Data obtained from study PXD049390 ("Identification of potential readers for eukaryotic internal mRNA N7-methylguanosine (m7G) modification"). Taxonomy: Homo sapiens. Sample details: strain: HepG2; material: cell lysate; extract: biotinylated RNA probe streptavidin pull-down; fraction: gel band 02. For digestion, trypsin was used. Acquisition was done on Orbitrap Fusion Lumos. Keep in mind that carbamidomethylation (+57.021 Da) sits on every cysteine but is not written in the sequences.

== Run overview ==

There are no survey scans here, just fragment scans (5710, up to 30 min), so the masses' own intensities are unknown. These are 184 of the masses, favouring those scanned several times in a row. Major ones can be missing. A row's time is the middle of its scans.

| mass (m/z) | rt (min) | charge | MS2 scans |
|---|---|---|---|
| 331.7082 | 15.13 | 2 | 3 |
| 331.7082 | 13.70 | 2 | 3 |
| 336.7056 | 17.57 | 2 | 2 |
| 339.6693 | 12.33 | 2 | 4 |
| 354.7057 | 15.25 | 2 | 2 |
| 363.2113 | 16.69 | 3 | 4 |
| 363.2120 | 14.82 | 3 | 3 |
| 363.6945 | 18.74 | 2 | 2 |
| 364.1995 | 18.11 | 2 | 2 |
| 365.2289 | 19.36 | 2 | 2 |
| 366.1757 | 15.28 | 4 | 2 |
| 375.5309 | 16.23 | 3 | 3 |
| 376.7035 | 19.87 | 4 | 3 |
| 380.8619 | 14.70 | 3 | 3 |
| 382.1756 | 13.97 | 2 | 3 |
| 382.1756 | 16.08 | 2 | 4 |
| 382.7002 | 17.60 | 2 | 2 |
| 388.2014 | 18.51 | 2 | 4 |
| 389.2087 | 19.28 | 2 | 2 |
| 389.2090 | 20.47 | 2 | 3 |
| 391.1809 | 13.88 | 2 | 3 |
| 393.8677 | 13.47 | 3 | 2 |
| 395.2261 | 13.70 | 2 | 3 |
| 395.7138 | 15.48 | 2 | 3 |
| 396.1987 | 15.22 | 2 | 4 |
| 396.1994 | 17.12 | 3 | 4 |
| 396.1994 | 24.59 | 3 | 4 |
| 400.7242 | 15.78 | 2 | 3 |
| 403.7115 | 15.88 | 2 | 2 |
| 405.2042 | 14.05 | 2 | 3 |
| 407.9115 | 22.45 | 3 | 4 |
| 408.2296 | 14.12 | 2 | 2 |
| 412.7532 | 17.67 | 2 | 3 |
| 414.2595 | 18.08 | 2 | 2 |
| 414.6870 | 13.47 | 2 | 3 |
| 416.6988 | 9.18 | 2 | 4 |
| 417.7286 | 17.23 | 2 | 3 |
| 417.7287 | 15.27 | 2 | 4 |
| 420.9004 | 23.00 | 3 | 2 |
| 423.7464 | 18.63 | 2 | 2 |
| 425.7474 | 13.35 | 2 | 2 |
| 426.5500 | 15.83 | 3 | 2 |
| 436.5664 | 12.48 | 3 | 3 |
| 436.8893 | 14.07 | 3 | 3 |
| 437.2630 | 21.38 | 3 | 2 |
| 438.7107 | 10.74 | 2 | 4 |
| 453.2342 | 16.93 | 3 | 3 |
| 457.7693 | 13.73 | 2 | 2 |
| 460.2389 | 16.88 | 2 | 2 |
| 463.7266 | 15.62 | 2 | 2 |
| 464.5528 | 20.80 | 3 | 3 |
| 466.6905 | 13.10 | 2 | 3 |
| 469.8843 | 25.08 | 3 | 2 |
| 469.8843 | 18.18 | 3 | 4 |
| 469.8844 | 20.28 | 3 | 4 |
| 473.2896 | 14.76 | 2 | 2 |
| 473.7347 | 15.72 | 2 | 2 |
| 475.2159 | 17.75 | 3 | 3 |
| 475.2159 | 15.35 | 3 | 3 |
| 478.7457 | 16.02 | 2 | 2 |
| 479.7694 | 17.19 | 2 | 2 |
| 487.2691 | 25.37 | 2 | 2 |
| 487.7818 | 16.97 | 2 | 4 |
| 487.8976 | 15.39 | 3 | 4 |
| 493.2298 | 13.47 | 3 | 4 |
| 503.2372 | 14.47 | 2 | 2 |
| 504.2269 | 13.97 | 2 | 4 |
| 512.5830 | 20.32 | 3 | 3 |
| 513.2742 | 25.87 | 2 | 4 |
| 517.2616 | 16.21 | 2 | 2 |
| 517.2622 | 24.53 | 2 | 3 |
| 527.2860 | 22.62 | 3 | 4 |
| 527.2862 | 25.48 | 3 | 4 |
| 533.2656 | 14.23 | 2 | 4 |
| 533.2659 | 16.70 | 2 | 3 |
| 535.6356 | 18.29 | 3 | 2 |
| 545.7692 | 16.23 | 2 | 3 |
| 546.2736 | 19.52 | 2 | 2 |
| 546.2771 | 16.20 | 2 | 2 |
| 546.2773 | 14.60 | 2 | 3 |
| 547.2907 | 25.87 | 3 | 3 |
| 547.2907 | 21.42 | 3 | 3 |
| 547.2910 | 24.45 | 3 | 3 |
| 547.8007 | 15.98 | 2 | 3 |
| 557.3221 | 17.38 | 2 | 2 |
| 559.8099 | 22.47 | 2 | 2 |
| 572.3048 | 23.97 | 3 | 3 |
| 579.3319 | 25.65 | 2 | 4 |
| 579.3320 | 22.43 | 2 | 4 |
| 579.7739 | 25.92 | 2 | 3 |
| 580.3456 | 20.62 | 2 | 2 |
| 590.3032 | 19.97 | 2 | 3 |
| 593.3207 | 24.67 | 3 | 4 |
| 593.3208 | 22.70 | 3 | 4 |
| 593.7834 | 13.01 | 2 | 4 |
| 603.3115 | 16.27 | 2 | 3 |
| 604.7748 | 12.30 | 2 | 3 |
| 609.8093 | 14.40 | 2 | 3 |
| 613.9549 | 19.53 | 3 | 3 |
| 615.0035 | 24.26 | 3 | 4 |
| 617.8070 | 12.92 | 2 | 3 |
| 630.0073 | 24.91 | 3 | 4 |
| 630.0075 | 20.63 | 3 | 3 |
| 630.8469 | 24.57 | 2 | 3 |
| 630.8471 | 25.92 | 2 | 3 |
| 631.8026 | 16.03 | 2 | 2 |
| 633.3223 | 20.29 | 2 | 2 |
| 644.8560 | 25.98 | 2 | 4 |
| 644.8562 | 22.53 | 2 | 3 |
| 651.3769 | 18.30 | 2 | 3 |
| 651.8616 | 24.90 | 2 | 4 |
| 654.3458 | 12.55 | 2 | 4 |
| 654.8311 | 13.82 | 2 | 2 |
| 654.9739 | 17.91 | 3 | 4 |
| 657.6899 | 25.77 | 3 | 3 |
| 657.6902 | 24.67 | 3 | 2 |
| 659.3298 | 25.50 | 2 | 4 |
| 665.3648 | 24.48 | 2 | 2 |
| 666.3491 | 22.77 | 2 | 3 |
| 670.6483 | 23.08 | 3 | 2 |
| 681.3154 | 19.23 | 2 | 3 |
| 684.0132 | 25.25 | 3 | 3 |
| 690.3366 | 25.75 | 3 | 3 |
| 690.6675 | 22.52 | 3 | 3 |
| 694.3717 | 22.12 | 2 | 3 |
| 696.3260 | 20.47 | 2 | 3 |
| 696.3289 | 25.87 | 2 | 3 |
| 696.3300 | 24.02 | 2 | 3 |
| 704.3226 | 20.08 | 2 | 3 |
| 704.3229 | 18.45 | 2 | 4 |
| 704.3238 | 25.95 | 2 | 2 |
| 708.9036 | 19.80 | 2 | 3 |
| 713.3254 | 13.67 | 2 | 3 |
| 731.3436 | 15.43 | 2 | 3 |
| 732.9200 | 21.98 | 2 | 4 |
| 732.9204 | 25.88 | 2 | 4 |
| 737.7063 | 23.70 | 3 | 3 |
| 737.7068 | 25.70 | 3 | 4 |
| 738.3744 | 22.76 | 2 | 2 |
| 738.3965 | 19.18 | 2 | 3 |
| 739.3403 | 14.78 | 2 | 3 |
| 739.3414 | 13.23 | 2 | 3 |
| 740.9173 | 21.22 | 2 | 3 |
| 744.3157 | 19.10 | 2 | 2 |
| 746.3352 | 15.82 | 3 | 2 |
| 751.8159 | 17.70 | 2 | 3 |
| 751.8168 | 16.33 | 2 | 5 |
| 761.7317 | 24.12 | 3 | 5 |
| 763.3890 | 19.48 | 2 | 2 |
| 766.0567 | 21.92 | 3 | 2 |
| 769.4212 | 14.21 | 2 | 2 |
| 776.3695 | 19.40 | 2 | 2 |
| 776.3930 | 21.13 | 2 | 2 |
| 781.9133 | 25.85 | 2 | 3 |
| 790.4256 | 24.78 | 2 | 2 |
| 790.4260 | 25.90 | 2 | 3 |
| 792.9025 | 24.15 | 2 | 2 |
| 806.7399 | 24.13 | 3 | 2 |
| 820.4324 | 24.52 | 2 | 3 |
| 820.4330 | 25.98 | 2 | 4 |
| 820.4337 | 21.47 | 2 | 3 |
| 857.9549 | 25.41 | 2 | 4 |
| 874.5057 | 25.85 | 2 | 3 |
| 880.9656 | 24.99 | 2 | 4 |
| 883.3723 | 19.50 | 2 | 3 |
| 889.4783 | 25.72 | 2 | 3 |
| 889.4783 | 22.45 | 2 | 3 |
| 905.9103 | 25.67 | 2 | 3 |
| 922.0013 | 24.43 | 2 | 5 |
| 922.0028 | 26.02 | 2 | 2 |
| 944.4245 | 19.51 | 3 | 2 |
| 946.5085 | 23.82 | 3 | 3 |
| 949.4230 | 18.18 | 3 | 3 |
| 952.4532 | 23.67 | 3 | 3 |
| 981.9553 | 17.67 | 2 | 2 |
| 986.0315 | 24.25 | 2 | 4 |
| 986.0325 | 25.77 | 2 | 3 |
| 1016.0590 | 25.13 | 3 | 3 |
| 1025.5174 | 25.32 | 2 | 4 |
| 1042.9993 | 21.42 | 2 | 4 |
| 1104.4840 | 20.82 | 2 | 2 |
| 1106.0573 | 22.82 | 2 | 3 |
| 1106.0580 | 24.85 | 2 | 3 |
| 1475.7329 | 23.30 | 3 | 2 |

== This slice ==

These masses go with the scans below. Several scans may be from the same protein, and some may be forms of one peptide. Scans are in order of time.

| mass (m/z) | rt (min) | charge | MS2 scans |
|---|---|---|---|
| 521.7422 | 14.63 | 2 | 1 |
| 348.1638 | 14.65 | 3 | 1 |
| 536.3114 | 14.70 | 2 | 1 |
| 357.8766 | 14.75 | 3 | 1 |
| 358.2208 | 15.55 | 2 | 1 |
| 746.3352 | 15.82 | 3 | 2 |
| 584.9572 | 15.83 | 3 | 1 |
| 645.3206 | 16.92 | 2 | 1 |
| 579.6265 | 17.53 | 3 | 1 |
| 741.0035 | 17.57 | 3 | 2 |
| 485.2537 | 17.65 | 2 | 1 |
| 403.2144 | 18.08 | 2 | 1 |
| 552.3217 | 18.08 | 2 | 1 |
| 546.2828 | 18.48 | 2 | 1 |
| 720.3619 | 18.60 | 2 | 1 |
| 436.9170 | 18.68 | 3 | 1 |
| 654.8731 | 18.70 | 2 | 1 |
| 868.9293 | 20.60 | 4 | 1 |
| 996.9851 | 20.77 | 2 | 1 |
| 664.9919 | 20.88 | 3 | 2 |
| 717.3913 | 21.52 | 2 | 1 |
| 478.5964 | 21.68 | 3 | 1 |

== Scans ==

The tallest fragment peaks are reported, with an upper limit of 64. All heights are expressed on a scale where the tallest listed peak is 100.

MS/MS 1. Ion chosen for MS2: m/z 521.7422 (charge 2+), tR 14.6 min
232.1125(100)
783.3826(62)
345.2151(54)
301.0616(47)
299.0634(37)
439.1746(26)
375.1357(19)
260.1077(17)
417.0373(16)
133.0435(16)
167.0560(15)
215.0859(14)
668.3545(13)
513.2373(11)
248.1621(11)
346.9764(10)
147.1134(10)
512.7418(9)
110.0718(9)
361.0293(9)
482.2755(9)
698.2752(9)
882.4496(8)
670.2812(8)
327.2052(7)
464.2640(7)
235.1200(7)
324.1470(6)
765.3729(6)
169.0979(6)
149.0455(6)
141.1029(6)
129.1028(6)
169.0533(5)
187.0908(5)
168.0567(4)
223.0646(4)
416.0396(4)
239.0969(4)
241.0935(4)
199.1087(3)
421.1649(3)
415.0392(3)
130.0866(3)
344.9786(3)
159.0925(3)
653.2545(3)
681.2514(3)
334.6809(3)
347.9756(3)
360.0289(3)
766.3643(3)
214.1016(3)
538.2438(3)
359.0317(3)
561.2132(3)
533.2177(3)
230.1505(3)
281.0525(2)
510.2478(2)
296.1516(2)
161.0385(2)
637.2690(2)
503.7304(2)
Top hit: CVDWHPTK (prob. 99%)
Source protein: pre-mRNA 3' end processing protein WDR33 (WDR33, Q9C0J8)
Fragment assignments: {"110.0718": "H immonium", "129.1028": "y1-H2O", "130.0866": "y1-NH3", "133.0435": "a1", "147.1134": "y1", "159.0925": "W immonium", "199.1087": "internal PT", "230.1505": "y2-H2O", "232.1125": "a2", "235.1200": "internal HP", "248.1621": "y2", "260.1077": "b2", "296.1516": "internal WH-CO", "324.1470": "internal WH", "327.2052": "y3-H2O", "334.6809": "y5(2+)", "345.2151": "y3", "375.1357": "b3", "439.1746": "internal DWH", "464.2640": "y4-H2O", "482.2755": "y4", "512.7418": "prec-H2O(2+)", "513.2373": "prec-NH3(2+)", "533.2177": "a4", "538.2438": "internal VDWH", "561.2132": "b4", "668.3545": "y5", "670.2812": "a5", "698.2752": "b5", "765.3729": "y6-H2O", "783.3826": "y6", "882.4496": "y7"}

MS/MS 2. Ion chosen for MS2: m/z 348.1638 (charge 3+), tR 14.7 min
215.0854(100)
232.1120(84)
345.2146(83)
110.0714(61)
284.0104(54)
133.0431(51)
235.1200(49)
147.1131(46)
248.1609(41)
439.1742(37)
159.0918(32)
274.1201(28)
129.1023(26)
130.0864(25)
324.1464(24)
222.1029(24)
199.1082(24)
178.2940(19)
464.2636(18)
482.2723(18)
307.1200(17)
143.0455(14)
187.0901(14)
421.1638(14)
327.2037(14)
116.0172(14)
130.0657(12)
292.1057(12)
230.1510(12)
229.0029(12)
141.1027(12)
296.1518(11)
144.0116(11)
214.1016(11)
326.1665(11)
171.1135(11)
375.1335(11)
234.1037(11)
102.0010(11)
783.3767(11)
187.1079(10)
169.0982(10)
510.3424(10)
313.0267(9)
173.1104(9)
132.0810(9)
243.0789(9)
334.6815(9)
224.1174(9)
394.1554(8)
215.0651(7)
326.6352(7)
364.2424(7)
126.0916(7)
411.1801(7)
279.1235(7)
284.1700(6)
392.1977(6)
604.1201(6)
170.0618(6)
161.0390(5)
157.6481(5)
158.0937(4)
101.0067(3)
Same neutral mass as scan 1, in a different charge state and at about the same time. The peaks in common include scan 1's b3, y1, y2, y3, y4, y5(2+) and y6.
Top hit: CVDWHPTK (prob. 99%)
Source protein: pre-mRNA 3' end processing protein WDR33 (WDR33, Q9C0J8)
Fragment assignments: {"110.0714": "H immonium", "129.1023": "y1-H2O", "130.0864": "y1-NH3", "133.0431": "a1", "147.1131": "y1", "159.0918": "W immonium", "171.1135": "internal PT-CO", "173.1104": "y3(2+)", "199.1082": "internal PT", "230.1510": "y2-H2O", "232.1120": "a2", "235.1200": "internal HP", "248.1609": "y2", "296.1518": "internal WH-CO", "324.1464": "internal WH", "326.1665": "y5-NH3(2+)", "327.2037": "y3-H2O", "334.6815": "y5(2+)", "345.2146": "y3", "375.1335": "b3", "392.1977": "y6(2+)", "439.1742": "internal DWH", "464.2636": "y4-H2O", "482.2723": "y4", "783.3767": "y6"}

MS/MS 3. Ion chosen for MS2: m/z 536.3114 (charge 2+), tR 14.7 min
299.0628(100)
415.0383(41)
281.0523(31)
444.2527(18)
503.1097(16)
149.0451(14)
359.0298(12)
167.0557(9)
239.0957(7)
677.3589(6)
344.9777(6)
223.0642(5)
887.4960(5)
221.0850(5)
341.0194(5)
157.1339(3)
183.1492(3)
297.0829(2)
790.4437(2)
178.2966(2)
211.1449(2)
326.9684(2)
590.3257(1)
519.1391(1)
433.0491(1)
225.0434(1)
Top hit: ALPLSSAEKR (prob. 90%)
Source protein: Endoribonuclease Dicer (DICER1, Q9UPY3)
Fragment assignments: {"157.1339": "a2", "444.2527": "y8(2+)", "590.3257": "y5", "677.3589": "y6", "790.4437": "y7", "887.4960": "y8"}

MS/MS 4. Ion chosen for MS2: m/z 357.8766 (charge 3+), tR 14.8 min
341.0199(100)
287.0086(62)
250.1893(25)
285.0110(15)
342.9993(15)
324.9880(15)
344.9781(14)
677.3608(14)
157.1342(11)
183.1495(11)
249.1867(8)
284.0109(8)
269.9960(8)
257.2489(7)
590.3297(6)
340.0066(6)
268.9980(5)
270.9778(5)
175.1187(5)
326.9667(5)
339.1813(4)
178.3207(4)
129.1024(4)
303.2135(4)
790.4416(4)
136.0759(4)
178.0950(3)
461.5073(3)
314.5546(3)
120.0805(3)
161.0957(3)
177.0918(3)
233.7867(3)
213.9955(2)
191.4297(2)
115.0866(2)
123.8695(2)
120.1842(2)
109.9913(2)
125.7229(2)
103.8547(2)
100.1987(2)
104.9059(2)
The same neutral mass as scan 3, in a different charge state and at about the same time. The peaks in common include that scan's y5, y6 and y7.
Top hit: ALPLSSAEKR (prob. 90%)
Source protein: Endoribonuclease Dicer (DICER1, Q9UPY3)
Fragment assignments: {"157.1342": "a2", "175.1187": "y1", "303.2135": "y2", "339.1813": "y6(2+)", "590.3297": "y5", "677.3608": "y6", "790.4416": "y7"}

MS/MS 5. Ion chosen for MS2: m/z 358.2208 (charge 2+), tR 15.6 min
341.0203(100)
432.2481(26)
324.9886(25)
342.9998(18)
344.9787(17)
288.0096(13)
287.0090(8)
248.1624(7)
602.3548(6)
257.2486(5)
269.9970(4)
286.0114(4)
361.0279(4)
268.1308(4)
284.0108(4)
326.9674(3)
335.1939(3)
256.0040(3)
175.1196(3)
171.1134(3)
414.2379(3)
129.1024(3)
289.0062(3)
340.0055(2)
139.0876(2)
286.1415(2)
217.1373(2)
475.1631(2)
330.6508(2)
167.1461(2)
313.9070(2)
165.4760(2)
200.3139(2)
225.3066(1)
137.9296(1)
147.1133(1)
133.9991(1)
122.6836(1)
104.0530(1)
Top hit: IGIPSTK (prob. 95%)
Source protein: Endoribonuclease Dicer (DICER1, Q9UPY3)
Fragment assignments: {"129.1024": "y1-H2O", "147.1133": "y1", "171.1134": "b2", "248.1624": "y2", "335.1939": "y3", "414.2379": "y4-H2O", "432.2481": "y4", "602.3548": "y6"}

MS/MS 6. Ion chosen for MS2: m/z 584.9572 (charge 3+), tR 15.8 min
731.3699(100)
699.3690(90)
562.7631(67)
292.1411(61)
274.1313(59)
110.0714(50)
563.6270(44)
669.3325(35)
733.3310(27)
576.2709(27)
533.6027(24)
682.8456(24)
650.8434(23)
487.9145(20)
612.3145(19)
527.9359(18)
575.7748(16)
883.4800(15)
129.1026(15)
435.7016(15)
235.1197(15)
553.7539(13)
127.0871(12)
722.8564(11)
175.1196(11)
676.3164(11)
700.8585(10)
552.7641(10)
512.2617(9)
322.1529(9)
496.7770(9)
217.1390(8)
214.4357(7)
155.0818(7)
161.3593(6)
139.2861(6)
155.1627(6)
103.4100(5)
Top hit: GPHPPGGLLGHGPQEM[+15.9949]R (prob. 99%)
Source protein: pre-mRNA 3' end processing protein WDR33 (WDR33, Q9C0J8)
Fragment assignments: {"110.0714": "H immonium", "127.0871": "a2", "155.0818": "b2", "175.1196": "y1", "235.1197": "internal PH", "274.1313": "b3-H2O", "292.1411": "b3", "322.1529": "y2", "435.7016": "y7(2+)", "487.9145": "y14(3+)", "533.6027": "y15(3+)", "563.6270": "prec-CH4SO(3+)", "612.3145": "y5-CH4SO", "650.8434": "y13-CH4SO(2+)", "669.3325": "y6-CH4SO", "676.3164": "y5", "682.8456": "y13(2+)", "699.3690": "y14-CH4SO(2+)", "722.8564": "y14-NH3(2+)", "731.3699": "y14(2+)", "733.3310": "y6", "883.4800": "b10"}

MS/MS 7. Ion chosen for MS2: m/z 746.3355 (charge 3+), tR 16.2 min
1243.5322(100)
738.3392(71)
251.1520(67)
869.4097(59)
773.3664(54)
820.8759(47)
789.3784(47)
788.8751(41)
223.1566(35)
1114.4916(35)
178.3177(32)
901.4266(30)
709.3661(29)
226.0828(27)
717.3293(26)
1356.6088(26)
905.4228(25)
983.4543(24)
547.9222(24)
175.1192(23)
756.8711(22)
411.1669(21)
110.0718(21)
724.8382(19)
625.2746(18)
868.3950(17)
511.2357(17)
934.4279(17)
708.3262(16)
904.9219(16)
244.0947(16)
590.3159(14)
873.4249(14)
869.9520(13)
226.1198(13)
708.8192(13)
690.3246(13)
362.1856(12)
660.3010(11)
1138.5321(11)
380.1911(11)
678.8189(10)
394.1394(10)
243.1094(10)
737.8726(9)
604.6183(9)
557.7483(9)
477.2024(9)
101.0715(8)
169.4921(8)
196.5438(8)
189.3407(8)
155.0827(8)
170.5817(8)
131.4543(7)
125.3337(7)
Top hit: ENQGPAPQGMIM[+15.9949]GHPPQEM[+15.9949]R (prob. 90%)
Source protein: pre-mRNA 3' end processing protein WDR33 (WDR33, Q9C0J8)
Fragment assignments: {"101.0715": "Q immonium", "110.0718": "H immonium", "175.1192": "y1", "226.0828": "b2-H2O", "226.1198": "internal GPA", "244.0947": "b2", "411.1669": "b4-H2O", "557.7483": "y9(2+)", "708.3262": "y12(2+)", "709.3661": "y6-CH4SO", "773.3664": "y6", "788.8751": "y14-CH4SO(2+)", "789.3784": "y14-CH4SO(2+) iso1", "820.8759": "y14(2+)", "904.9219": "y16(2+)", "905.4228": "y16(2+) iso1", "1114.4916": "y9"}

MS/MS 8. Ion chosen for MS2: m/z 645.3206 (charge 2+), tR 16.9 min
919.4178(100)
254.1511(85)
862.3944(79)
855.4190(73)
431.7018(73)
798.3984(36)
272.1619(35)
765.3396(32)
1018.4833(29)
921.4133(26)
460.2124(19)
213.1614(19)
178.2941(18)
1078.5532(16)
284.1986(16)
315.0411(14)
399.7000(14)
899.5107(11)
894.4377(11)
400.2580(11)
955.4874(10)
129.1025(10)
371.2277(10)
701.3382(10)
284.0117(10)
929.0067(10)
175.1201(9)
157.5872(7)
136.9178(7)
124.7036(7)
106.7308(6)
Top hit: ASIVGPPM[+15.9949]SCVR (prob. 90%)
Source protein: Endoribonuclease Dicer (DICER1, Q9UPY3)
Fragment assignments: {"175.1201": "y1", "213.1614": "internal IV", "254.1511": "b3-H2O", "272.1619": "b3", "371.2277": "b4", "399.7000": "y7-CH4SO(2+)", "431.7018": "y7(2+)", "460.2124": "y8(2+)", "765.3396": "y6", "798.3984": "y7-CH4SO", "855.4190": "y8-CH4SO", "862.3944": "y7", "919.4178": "y8", "1018.4833": "y9"}

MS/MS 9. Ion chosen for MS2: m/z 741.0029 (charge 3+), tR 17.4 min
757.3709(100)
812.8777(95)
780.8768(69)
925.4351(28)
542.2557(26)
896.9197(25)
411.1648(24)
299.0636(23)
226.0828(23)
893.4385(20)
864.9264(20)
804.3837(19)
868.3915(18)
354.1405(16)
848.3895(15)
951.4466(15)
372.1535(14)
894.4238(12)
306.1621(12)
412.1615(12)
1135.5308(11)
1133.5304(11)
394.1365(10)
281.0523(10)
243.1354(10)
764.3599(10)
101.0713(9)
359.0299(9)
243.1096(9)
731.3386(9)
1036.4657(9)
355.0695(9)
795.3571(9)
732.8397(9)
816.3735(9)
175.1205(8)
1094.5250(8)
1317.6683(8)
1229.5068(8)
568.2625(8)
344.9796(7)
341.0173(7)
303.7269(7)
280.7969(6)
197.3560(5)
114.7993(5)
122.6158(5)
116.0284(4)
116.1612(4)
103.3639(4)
Relative to scan 7, the neutral mass is about 16.00 Da lighter. The peaks in common include that scan's y1. Moved by the same mass, divided by the ion's charge: scan 7's y6 to 757.3709, y14(2+) to 812.8777, y16(2+) to 896.9197.
Top hit: ENQGPAPQGMIM[+15.9949]GHPPQEMR (prob. 55%) / ENQGPAPQGM[+15.9949]IMGHPPQEMR (prob. 40%)
Localization is not certain.
Source protein: pre-mRNA 3' end processing protein WDR33 (WDR33, Q9C0J8)
Fragment assignments, taking the likeliest candidate: {"101.0713": "Q immonium", "175.1205": "y1", "226.0828": "b2-H2O", "243.1096": "internal NQ", "306.1621": "y2", "354.1405": "b3-H2O", "372.1535": "b3", "411.1648": "b4-H2O", "732.8397": "b14(2+)", "757.3709": "y6", "764.3599": "y13(2+)", "780.8768": "y14-CH4SO(2+)", "804.3837": "b8-H2O", "812.8777": "y14(2+)", "848.3895": "y15(2+)", "864.9264": "y16-CH4SO(2+)", "893.4385": "y17-CH4SO(2+)", "894.4238": "y7", "896.9197": "y16(2+)", "925.4351": "y17(2+)", "951.4466": "y8"}

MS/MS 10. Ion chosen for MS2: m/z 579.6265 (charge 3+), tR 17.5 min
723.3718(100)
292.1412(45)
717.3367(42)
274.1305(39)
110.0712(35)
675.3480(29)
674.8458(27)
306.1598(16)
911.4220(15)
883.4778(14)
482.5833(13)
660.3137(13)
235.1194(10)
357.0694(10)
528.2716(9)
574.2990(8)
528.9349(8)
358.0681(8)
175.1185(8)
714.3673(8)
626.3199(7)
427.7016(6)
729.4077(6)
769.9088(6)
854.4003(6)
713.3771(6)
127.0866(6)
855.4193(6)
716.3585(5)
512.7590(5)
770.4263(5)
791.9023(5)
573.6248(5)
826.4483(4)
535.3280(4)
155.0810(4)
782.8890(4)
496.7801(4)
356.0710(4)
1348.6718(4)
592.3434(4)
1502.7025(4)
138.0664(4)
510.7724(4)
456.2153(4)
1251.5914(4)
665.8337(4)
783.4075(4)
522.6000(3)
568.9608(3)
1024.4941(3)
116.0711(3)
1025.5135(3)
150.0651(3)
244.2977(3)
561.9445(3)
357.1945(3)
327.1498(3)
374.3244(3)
Against scan 6, the neutral mass is about 15.99 Da lighter. The peaks in common include scan 6's b2, b3, b10 and y1. Moved by the same mass, divided by the ion's charge: that scan's y2 to 306.1598, y5 to 660.3137, y6 to 717.3367, y7(2+) to 427.7016, y13(2+) to 674.8458.
Top hit: GPHPPGGLLGHGPQEMR (prob. 99%)
Source protein: pre-mRNA 3' end processing protein WDR33 (WDR33, Q9C0J8)
Fragment assignments: {"110.0712": "H immonium", "127.0866": "a2", "155.0810": "b2", "175.1185": "y1", "235.1194": "internal PH", "274.1305": "b3-H2O", "292.1412": "b3", "306.1598": "y2", "357.1945": "b8(2+)", "427.7016": "y7(2+)", "456.2153": "y8(2+)", "482.5833": "y14(3+)", "510.7724": "b11(2+)", "512.7590": "y9(2+)", "528.2716": "y15(3+)", "535.3280": "internal PPGGLL", "573.6248": "prec-H2O(3+)", "626.3199": "y12(2+)", "660.3137": "y5", "665.8337": "y13-H2O(2+)", "674.8458": "y13(2+)", "675.3480": "y13(2+) iso1", "713.3771": "b8", "714.3673": "y14-H2O(2+)", "716.3585": "b15(2+)", "717.3367": "y6", "723.3718": "y14(2+)", "782.8890": "y15-H2O(2+)", "791.9023": "y15(2+)", "826.4483": "b9", "854.4003": "y7", "883.4778": "b10", "911.4220": "y8", "1024.4941": "y9", "1348.6718": "y13"}

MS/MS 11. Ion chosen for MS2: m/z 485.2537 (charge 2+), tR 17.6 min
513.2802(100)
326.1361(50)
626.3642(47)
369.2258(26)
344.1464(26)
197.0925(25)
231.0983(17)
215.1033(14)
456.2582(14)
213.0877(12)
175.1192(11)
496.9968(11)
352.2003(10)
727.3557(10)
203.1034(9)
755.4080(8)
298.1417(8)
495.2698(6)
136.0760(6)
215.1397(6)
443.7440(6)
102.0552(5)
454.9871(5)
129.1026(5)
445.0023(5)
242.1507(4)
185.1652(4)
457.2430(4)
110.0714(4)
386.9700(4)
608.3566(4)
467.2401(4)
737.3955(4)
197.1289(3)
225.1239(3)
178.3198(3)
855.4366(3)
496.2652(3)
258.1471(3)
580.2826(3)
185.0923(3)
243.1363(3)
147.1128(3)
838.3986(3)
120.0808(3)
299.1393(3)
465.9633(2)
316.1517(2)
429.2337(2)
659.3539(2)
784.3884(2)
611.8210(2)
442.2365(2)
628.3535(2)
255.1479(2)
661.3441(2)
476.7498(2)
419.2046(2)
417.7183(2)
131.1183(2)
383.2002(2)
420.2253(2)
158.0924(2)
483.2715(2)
Top hit: [+42.0106]-ATEIGSPPR (prob. 99%)
Source protein: pre-mRNA 3' end processing protein WDR33 (WDR33, Q9C0J8)
Fragment assignments: {"102.0552": "E immonium", "158.0924": "y1-NH3", "175.1192": "y1", "185.0923": "internal SP", "197.0925": "b2-H2O", "203.1034": "internal TE-CO", "213.0877": "internal TE-H2O", "215.1033": "b2", "215.1397": "internal EI-CO", "225.1239": "internal EI-H2O", "231.0983": "internal TE", "243.1363": "internal EI", "255.1479": "y2-NH3", "258.1471": "internal IGS", "316.1517": "a3", "326.1361": "b3-H2O", "344.1464": "b3", "352.2003": "y3-NH3", "369.2258": "y3", "456.2582": "y4", "495.2698": "y5-H2O", "513.2802": "y5", "608.3566": "y6-H2O", "626.3642": "y6", "737.3955": "y7-H2O", "755.4080": "y7"}

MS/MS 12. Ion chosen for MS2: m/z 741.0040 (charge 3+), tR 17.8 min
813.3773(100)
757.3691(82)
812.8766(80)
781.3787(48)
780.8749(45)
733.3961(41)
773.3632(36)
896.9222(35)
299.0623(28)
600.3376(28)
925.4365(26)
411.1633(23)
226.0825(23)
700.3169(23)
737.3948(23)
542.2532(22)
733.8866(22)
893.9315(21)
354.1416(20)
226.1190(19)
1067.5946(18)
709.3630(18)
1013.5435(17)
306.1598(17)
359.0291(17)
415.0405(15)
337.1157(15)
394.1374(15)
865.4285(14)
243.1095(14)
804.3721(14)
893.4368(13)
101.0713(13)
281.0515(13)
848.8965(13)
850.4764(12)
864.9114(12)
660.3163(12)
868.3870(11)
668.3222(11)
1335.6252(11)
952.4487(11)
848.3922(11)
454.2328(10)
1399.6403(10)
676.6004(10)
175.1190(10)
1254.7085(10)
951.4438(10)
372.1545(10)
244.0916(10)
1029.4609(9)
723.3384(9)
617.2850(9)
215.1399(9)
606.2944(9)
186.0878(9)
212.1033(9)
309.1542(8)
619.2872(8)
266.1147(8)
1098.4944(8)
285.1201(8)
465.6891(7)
Compared with scan 7, this peptide measures about 15.99 Da lighter. Shared peaks include that scan's b2 and y1. Shifted by that mass, divided by the ion's charge: that scan's y6 to 757.3691, y9 to 1098.4944, y12(2+) to 700.3169, y14(2+) to 812.8766, y16(2+) to 896.9222.
Top hit: ENQGPAPQGMIM[+15.9949]GHPPQEMR (prob. 98%)
Source protein: pre-mRNA 3' end processing protein WDR33 (WDR33, Q9C0J8)
Fragment assignments: {"101.0713": "Q immonium", "175.1190": "y1", "226.0825": "b2-H2O", "226.1190": "internal GPA", "244.0916": "b2", "306.1598": "y2", "354.1416": "b3-H2O", "372.1545": "b3", "411.1633": "b4-H2O", "606.2944": "y10(2+)", "660.3163": "y5", "668.3222": "y12-CH4SO(2+)", "700.3169": "y12(2+)", "757.3691": "y6", "780.8749": "y14-CH4SO(2+)", "781.3787": "y14-CH4SO(2+) iso1", "804.3721": "b8-H2O", "812.8766": "y14(2+)", "813.3773": "y14(2+) iso1", "848.3922": "y15(2+)", "848.8965": "y15(2+) iso1", "893.4368": "y17-CH4SO(2+)", "893.9315": "y17-CH4SO(2+) iso1", "896.9222": "y16(2+)", "925.4365": "y17(2+)", "951.4438": "y8", "952.4487": "y8 iso1", "1098.4944": "y9", "1399.6403": "y12"}

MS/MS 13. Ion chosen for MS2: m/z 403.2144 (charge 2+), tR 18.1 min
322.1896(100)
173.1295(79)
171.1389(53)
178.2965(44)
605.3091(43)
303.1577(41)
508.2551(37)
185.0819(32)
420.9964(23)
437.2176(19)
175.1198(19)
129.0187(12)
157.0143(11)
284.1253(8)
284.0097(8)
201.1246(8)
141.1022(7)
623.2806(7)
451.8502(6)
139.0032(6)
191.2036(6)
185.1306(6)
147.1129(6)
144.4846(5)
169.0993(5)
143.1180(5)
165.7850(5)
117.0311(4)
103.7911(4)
Top hit: SLPADFR (prob. 98%)
Source protein: Endoribonuclease Dicer (DICER1, Q9UPY3)
Fragment assignments: {"141.1022": "internal PA-CO", "169.0993": "internal PA", "173.1295": "a2", "175.1198": "y1", "201.1246": "b2", "284.1253": "internal PAD", "303.1577": "y5(2+)", "322.1896": "y2", "437.2176": "y3", "508.2551": "y4", "605.3091": "y5"}

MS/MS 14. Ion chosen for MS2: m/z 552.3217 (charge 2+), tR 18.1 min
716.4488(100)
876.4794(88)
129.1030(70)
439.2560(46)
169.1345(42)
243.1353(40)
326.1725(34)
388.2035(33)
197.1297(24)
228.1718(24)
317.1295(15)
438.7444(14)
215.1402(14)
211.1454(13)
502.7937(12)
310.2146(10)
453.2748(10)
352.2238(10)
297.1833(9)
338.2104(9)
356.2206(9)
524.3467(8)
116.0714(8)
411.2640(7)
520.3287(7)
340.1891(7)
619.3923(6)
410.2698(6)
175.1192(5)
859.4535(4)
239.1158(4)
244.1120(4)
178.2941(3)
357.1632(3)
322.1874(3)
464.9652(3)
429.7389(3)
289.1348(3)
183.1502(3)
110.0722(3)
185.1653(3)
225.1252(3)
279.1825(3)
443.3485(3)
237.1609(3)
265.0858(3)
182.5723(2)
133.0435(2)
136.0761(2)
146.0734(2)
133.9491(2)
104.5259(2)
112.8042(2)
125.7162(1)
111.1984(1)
Top hit: VKCPVFVVR (prob. 98%)
Source protein: pre-mRNA 3' end processing protein WDR33 (WDR33, Q9C0J8)
Fragment assignments: {"133.0435": "C(cam) immonium", "169.1345": "internal PV-CO", "175.1192": "y1", "197.1297": "internal PV", "211.1454": "b2-NH3", "228.1718": "b2", "243.1353": "b4(2+)", "289.1348": "internal KC", "357.1632": "internal CPV", "388.2035": "b3", "438.7444": "y7(2+)", "502.7937": "y8(2+)", "520.3287": "y4", "619.3923": "y5", "716.4488": "y6", "859.4535": "y7-NH3", "876.4794": "y7"}

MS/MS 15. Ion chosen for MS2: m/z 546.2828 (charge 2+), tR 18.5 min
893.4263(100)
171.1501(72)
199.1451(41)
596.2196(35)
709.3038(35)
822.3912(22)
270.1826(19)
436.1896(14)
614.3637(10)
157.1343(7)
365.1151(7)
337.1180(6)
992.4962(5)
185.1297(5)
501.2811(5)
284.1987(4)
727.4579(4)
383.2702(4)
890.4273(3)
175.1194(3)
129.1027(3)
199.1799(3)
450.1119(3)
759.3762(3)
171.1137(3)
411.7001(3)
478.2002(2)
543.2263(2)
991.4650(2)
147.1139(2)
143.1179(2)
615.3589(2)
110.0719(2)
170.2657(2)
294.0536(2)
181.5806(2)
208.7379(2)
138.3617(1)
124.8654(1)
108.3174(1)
Top hit: VVALICCEK (prob. 99%)
Source protein: Endoribonuclease Dicer (DICER1, Q9UPY3)
Fragment assignments: {"129.1027": "y1-H2O", "143.1179": "internal VA-CO", "147.1139": "y1", "157.1343": "internal AL-CO", "171.1137": "internal VA", "171.1501": "a2", "185.1297": "internal AL", "199.1451": "b2", "270.1826": "b3", "284.1987": "internal VAL", "383.2702": "b4", "411.7001": "y6(2+)", "436.1896": "y3", "450.1119": "internal CCE", "596.2196": "y4", "709.3038": "y5", "822.3912": "y6", "893.4263": "y7", "992.4962": "y8"}

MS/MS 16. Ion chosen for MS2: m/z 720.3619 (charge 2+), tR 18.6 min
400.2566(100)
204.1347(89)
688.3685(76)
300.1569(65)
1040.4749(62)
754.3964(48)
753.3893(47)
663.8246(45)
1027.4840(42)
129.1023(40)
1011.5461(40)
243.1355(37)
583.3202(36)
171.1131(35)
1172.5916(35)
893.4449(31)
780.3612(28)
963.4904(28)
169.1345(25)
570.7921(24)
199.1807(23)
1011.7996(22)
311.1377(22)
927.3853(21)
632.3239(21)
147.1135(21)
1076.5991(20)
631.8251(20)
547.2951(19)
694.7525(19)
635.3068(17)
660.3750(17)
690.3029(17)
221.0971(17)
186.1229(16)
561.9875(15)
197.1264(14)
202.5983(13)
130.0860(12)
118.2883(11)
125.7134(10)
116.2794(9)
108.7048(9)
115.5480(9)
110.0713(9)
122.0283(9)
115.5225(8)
Top hit: IGELDDHLM[+15.9949]PVGK (prob. 99%)
Source protein: Endoribonuclease Dicer (DICER1, Q9UPY3)
Fragment assignments: {"110.0713": "H immonium", "129.1023": "y1-H2O", "130.0860": "y1-NH3", "147.1135": "y1", "171.1131": "b2", "186.1229": "y2-H2O", "204.1347": "y2", "243.1355": "internal EL", "300.1569": "b3", "400.2566": "y4", "547.2951": "y5", "570.7921": "y10(2+)", "631.8251": "y12-CH4SO(2+)", "632.3239": "y12-CH4SO(2+) iso1", "635.3068": "y11(2+)", "660.3750": "y6", "663.8246": "y12(2+)", "688.3685": "prec-CH4SO(2+)", "780.3612": "b7", "893.4449": "b8", "963.4904": "y9-CH4SO", "1027.4840": "y9", "1040.4749": "b9", "1172.5916": "b11-CH4SO"}

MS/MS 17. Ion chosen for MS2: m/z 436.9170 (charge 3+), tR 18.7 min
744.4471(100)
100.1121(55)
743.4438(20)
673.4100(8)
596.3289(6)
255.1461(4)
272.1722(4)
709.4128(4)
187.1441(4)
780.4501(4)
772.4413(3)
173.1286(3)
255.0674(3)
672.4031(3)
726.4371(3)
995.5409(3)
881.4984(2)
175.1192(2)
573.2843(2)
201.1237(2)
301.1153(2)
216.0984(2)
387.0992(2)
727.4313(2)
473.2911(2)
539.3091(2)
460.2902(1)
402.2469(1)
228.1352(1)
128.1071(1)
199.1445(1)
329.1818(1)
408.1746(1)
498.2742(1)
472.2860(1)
Top hit: VTINTAIGHINR (prob. 90%)
Source protein: Endoribonuclease Dicer (DICER1, Q9UPY3)
Fragment assignments: {"173.1286": "a2", "175.1192": "y1", "201.1237": "b2", "402.2469": "y3", "498.2742": "y9(2+)", "539.3091": "y4", "596.3289": "y5", "709.4128": "y6", "780.4501": "y7", "881.4984": "y8", "995.5409": "y9"}

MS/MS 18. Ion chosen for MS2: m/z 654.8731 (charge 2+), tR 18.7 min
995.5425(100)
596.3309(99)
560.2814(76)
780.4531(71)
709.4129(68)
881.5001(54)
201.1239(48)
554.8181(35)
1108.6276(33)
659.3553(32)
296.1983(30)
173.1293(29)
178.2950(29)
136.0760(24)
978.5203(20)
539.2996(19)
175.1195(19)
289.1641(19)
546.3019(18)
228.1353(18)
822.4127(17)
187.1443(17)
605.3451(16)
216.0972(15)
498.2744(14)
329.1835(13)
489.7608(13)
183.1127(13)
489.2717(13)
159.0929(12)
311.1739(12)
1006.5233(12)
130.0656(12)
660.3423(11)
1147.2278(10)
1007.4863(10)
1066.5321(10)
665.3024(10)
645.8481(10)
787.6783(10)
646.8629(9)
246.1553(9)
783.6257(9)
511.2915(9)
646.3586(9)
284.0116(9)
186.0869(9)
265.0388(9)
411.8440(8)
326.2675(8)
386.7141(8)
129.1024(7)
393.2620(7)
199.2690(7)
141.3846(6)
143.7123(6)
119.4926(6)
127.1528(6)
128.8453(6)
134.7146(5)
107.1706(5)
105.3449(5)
The same neutral mass as scan 17, at another charge and at about the same time. The peaks in common include scan 17's b2, y1, y5, y6, y7, y8, y9 and y9(2+).
Top hit: VTINTAIGHINR (prob. 99%)
Source protein: Endoribonuclease Dicer (DICER1, Q9UPY3)
Fragment assignments: {"173.1293": "a2", "175.1195": "y1", "183.1127": "b2-H2O", "201.1239": "b2", "216.0972": "internal NT", "228.1353": "internal IN", "289.1641": "y2", "296.1983": "b3-H2O", "311.1739": "internal TIN-H2O", "329.1835": "internal TIN", "489.2717": "y9-H2O(2+)", "489.7608": "y9-NH3(2+)", "498.2744": "y9(2+)", "511.2915": "b5-H2O", "546.3019": "y10-NH3(2+)", "554.8181": "y10(2+)", "596.3309": "y5", "605.3451": "y11(2+)", "646.3586": "prec-NH3(2+)", "646.8629": "prec-NH3(2+) iso1", "709.4129": "y6", "780.4531": "y7", "881.5001": "y8", "978.5203": "y9-NH3", "995.5425": "y9", "1108.6276": "y10"}

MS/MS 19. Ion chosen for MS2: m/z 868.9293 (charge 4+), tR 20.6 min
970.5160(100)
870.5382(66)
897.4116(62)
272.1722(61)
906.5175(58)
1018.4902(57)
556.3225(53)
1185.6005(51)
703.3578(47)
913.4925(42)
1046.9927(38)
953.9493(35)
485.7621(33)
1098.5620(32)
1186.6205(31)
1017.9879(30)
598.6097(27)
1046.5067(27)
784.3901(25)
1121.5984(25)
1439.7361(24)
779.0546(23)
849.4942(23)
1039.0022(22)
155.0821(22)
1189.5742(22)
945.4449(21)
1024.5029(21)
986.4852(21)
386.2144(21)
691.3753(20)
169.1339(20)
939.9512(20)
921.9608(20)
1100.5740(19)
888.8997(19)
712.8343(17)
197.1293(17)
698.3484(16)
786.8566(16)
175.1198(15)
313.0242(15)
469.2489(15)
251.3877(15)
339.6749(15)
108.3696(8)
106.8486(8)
Top hit: GM[+15.9949]QGPPHPHGIQGGPGSQGIQGPVSQGPLM[+15.9949]GLNPR (prob. 90%)
Source protein: pre-mRNA 3' end processing protein WDR33 (WDR33, Q9C0J8)
Fragment assignments: {"155.0821": "internal GP", "169.1339": "internal PV-CO", "175.1198": "y1", "197.1293": "internal PV", "272.1722": "y2", "386.2144": "y3", "485.7621": "y9(2+)", "556.3225": "y5", "598.6097": "b19(3+)", "691.3753": "y13(2+)", "703.3578": "y6", "849.4942": "y8-CH4SO", "888.8997": "b19-NH3(2+)", "897.4116": "b19(2+)", "906.5175": "y9-CH4SO", "913.4925": "y8", "945.4449": "b20-NH3(2+)", "953.9493": "b20(2+)", "970.5160": "y9", "1017.9879": "b21(2+)", "1018.4902": "b21(2+) iso1", "1046.5067": "b22(2+)", "1098.5620": "y10", "1185.6005": "y11"}

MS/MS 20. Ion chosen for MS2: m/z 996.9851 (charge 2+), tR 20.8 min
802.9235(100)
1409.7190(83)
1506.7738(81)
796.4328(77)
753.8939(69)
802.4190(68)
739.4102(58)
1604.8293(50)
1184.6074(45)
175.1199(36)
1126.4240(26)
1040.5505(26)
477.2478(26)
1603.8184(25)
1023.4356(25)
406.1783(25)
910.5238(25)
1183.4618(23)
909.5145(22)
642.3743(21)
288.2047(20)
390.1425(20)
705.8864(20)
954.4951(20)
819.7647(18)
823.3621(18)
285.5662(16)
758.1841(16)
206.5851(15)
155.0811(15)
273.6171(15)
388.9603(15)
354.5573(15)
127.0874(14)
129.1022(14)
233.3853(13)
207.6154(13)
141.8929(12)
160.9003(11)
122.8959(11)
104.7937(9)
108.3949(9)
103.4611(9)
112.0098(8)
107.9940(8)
Top hit: GM[+15.9949]QGPPPQGSMLGPPQELR (prob. 99%)
Source protein: pre-mRNA 3' end processing protein WDR33 (WDR33, Q9C0J8)
Fragment assignments: {"127.0874": "internal GP-CO", "155.0811": "internal GP", "175.1199": "y1", "288.2047": "y2", "390.1425": "b4", "477.2478": "internal PPPQG", "739.4102": "y6", "753.8939": "y14(2+)", "796.4328": "y7", "802.4190": "y15(2+)", "802.9235": "y15(2+) iso1", "909.5145": "y8", "910.5238": "y8 iso1", "1040.5505": "y9", "1184.6074": "y11", "1409.7190": "y13", "1506.7738": "y14", "1603.8184": "y15"}

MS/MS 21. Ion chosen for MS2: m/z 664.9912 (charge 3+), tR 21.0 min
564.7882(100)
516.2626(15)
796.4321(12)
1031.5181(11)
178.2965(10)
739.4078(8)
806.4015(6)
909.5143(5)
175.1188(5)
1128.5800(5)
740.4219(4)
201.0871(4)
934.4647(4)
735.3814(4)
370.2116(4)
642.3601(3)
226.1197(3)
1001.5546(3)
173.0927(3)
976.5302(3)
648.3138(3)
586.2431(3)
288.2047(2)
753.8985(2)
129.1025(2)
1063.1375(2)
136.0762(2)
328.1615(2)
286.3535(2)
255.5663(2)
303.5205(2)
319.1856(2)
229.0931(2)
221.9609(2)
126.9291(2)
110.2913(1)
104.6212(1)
Same neutral mass as scan 20, in a different charge state and at about the same time. Shared peaks include scan 20's y1, y2, y6, y7, y8 and y14(2+).
Top hit: GM[+15.9949]QGPPPQGSMLGPPQELR (prob. 75%) / GMQGPPPQGSM[+15.9949]LGPPQELR (prob. 15%)
Localization is not certain.
Source protein: pre-mRNA 3' end processing protein WDR33 (WDR33, Q9C0J8)
Fragment assignments, taking the likeliest candidate: {"175.1188": "y1", "288.2047": "y2", "370.2116": "y6(2+)", "642.3601": "y5", "648.3138": "y12-NH3(2+)", "739.4078": "y6", "753.8985": "y14(2+)", "796.4321": "y7", "909.5143": "y8"}

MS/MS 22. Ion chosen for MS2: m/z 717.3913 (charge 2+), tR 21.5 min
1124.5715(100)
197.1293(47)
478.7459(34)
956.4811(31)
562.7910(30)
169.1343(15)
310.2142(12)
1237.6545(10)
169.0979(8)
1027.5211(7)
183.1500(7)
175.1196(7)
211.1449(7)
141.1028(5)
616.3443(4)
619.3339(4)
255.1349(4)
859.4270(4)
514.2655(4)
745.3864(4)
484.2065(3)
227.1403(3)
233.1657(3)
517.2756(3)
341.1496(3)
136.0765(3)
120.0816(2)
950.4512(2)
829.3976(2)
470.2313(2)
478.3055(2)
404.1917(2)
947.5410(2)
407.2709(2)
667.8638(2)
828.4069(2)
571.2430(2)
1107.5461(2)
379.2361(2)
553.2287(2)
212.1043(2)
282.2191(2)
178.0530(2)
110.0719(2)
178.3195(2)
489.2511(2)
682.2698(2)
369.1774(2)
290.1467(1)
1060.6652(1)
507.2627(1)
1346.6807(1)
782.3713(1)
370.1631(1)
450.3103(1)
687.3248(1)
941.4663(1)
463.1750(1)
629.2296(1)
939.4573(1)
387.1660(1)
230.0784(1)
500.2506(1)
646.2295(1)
Top hit: VPIPAPNEVLNDR (prob. 99%)
Source protein: pre-mRNA 3' end processing protein WDR33 (WDR33, Q9C0J8)
Fragment assignments: {"141.1028": "internal PA-CO", "169.0979": "internal PA", "169.1343": "a2", "175.1196": "y1", "183.1500": "internal PI-CO", "197.1293": "b2", "211.1449": "internal PI", "212.1043": "internal PN", "230.0784": "internal ND", "282.2191": "a3", "290.1467": "y2", "310.2142": "b3", "341.1496": "internal PNE", "379.2361": "internal PIPA", "387.1660": "y3-NH3", "404.1917": "y3", "407.2709": "b4", "450.3103": "a5", "470.2313": "y8-NH3(2+)", "478.3055": "b5", "478.7459": "y8(2+)", "500.2506": "y4-NH3", "514.2655": "y9(2+)", "517.2756": "y4", "562.7910": "y10(2+)", "616.3443": "y5", "619.3339": "y11(2+)", "667.8638": "y12(2+)", "745.3864": "y6", "859.4270": "y7", "939.4573": "y8-NH3", "956.4811": "y8", "1027.5211": "y9", "1107.5461": "y10-NH3", "1124.5715": "y10", "1237.6545": "y11"}

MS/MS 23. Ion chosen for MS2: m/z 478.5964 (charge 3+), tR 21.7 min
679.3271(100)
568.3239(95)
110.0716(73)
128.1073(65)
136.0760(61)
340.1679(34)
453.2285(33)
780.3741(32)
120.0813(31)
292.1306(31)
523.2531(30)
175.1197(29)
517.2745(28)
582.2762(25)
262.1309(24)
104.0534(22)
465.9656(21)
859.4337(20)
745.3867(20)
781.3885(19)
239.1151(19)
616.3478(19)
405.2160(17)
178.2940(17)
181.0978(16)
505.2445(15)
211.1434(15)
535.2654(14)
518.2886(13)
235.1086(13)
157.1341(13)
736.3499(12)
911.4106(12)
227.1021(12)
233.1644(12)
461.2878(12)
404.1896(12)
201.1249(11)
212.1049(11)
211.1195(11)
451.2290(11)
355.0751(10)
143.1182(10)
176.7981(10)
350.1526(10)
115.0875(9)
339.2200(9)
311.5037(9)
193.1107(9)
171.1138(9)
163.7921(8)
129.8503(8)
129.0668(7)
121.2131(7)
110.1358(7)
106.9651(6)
Same neutral mass as scan 22, in a different charge state and at about the same time. Recurring here: that scan's y1, y3, y4, y5, y6 and y7.
Top hit: VPIPAPNEVLNDR (prob. 90%)
Source protein: pre-mRNA 3' end processing protein WDR33 (WDR33, Q9C0J8)
Fragment assignments: {"175.1197": "y1", "404.1896": "y3", "517.2745": "y4", "616.3478": "y5", "745.3867": "y6", "859.4337": "y7"}

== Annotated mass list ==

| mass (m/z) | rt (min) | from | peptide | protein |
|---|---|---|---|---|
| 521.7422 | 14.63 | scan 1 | CVDWHPTK | WDR33 |
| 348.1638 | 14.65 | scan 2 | CVDWHPTK | WDR33 |
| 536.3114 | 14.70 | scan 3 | ALPLSSAEKR | DICER1 |
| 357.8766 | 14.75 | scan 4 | ALPLSSAEKR | DICER1 |
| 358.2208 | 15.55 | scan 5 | IGIPSTK | DICER1 |
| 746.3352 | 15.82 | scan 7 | ENQGPAPQGMIM[+15.9949]GHPPQEM[+15.9949]R | WDR33 |
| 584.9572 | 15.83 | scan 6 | GPHPPGGLLGHGPQEM[+15.9949]R | WDR33 |
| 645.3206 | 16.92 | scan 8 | ASIVGPPM[+15.9949]SCVR | DICER1 |
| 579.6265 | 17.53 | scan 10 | GPHPPGGLLGHGPQEMR | WDR33 |
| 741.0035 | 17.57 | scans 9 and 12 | ENQGPAPQGMIM[+15.9949]GHPPQEMR | WDR33 |
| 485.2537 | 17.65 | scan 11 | [+42.0106]-ATEIGSPPR | WDR33 |
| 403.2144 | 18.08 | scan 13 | SLPADFR | DICER1 |
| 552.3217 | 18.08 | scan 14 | VKCPVFVVR | WDR33 |
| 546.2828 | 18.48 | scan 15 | VVALICCEK | DICER1 |
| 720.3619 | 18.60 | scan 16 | IGELDDHLM[+15.9949]PVGK | DICER1 |
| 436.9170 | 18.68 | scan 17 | VTINTAIGHINR | DICER1 |
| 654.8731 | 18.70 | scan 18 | VTINTAIGHINR | DICER1 |
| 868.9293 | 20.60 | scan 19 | GM[+15.9949]QGPPHPHGIQGGPGSQGIQGPVSQGPLM[+15.9949]GLNPR | WDR33 |
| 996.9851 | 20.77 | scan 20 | GM[+15.9949]QGPPPQGSMLGPPQELR | WDR33 |
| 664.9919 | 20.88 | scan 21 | GM[+15.9949]QGPPPQGSMLGPPQELR (site uncertain) | WDR33 |
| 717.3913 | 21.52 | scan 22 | VPIPAPNEVLNDR | WDR33 |
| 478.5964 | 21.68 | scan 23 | VPIPAPNEVLNDR | WDR33 |

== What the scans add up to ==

- Scans 1, 2, 6, 7, 9, 10, 11, 12, 14, 19, 20, 21, 22 and 23: 8 peptides of pre-mRNA 3' end processing protein WDR33 (WDR33, Q9C0J8). These scans cover residues 2-10, 118-126, 249-256, 513-525, 748-782, 792-828 and 835-853 of its 1336 residues.
- Scans 3, 4, 5, 8, 13, 15, 16, 17 and 18: 7 peptides of Endoribonuclease Dicer (DICER1, Q9UPY3). These scans cover residues 625-636, 677-688, 693-701, 705-717, 907-913, 1011-1020 and 1084-1090 of its 1922 residues.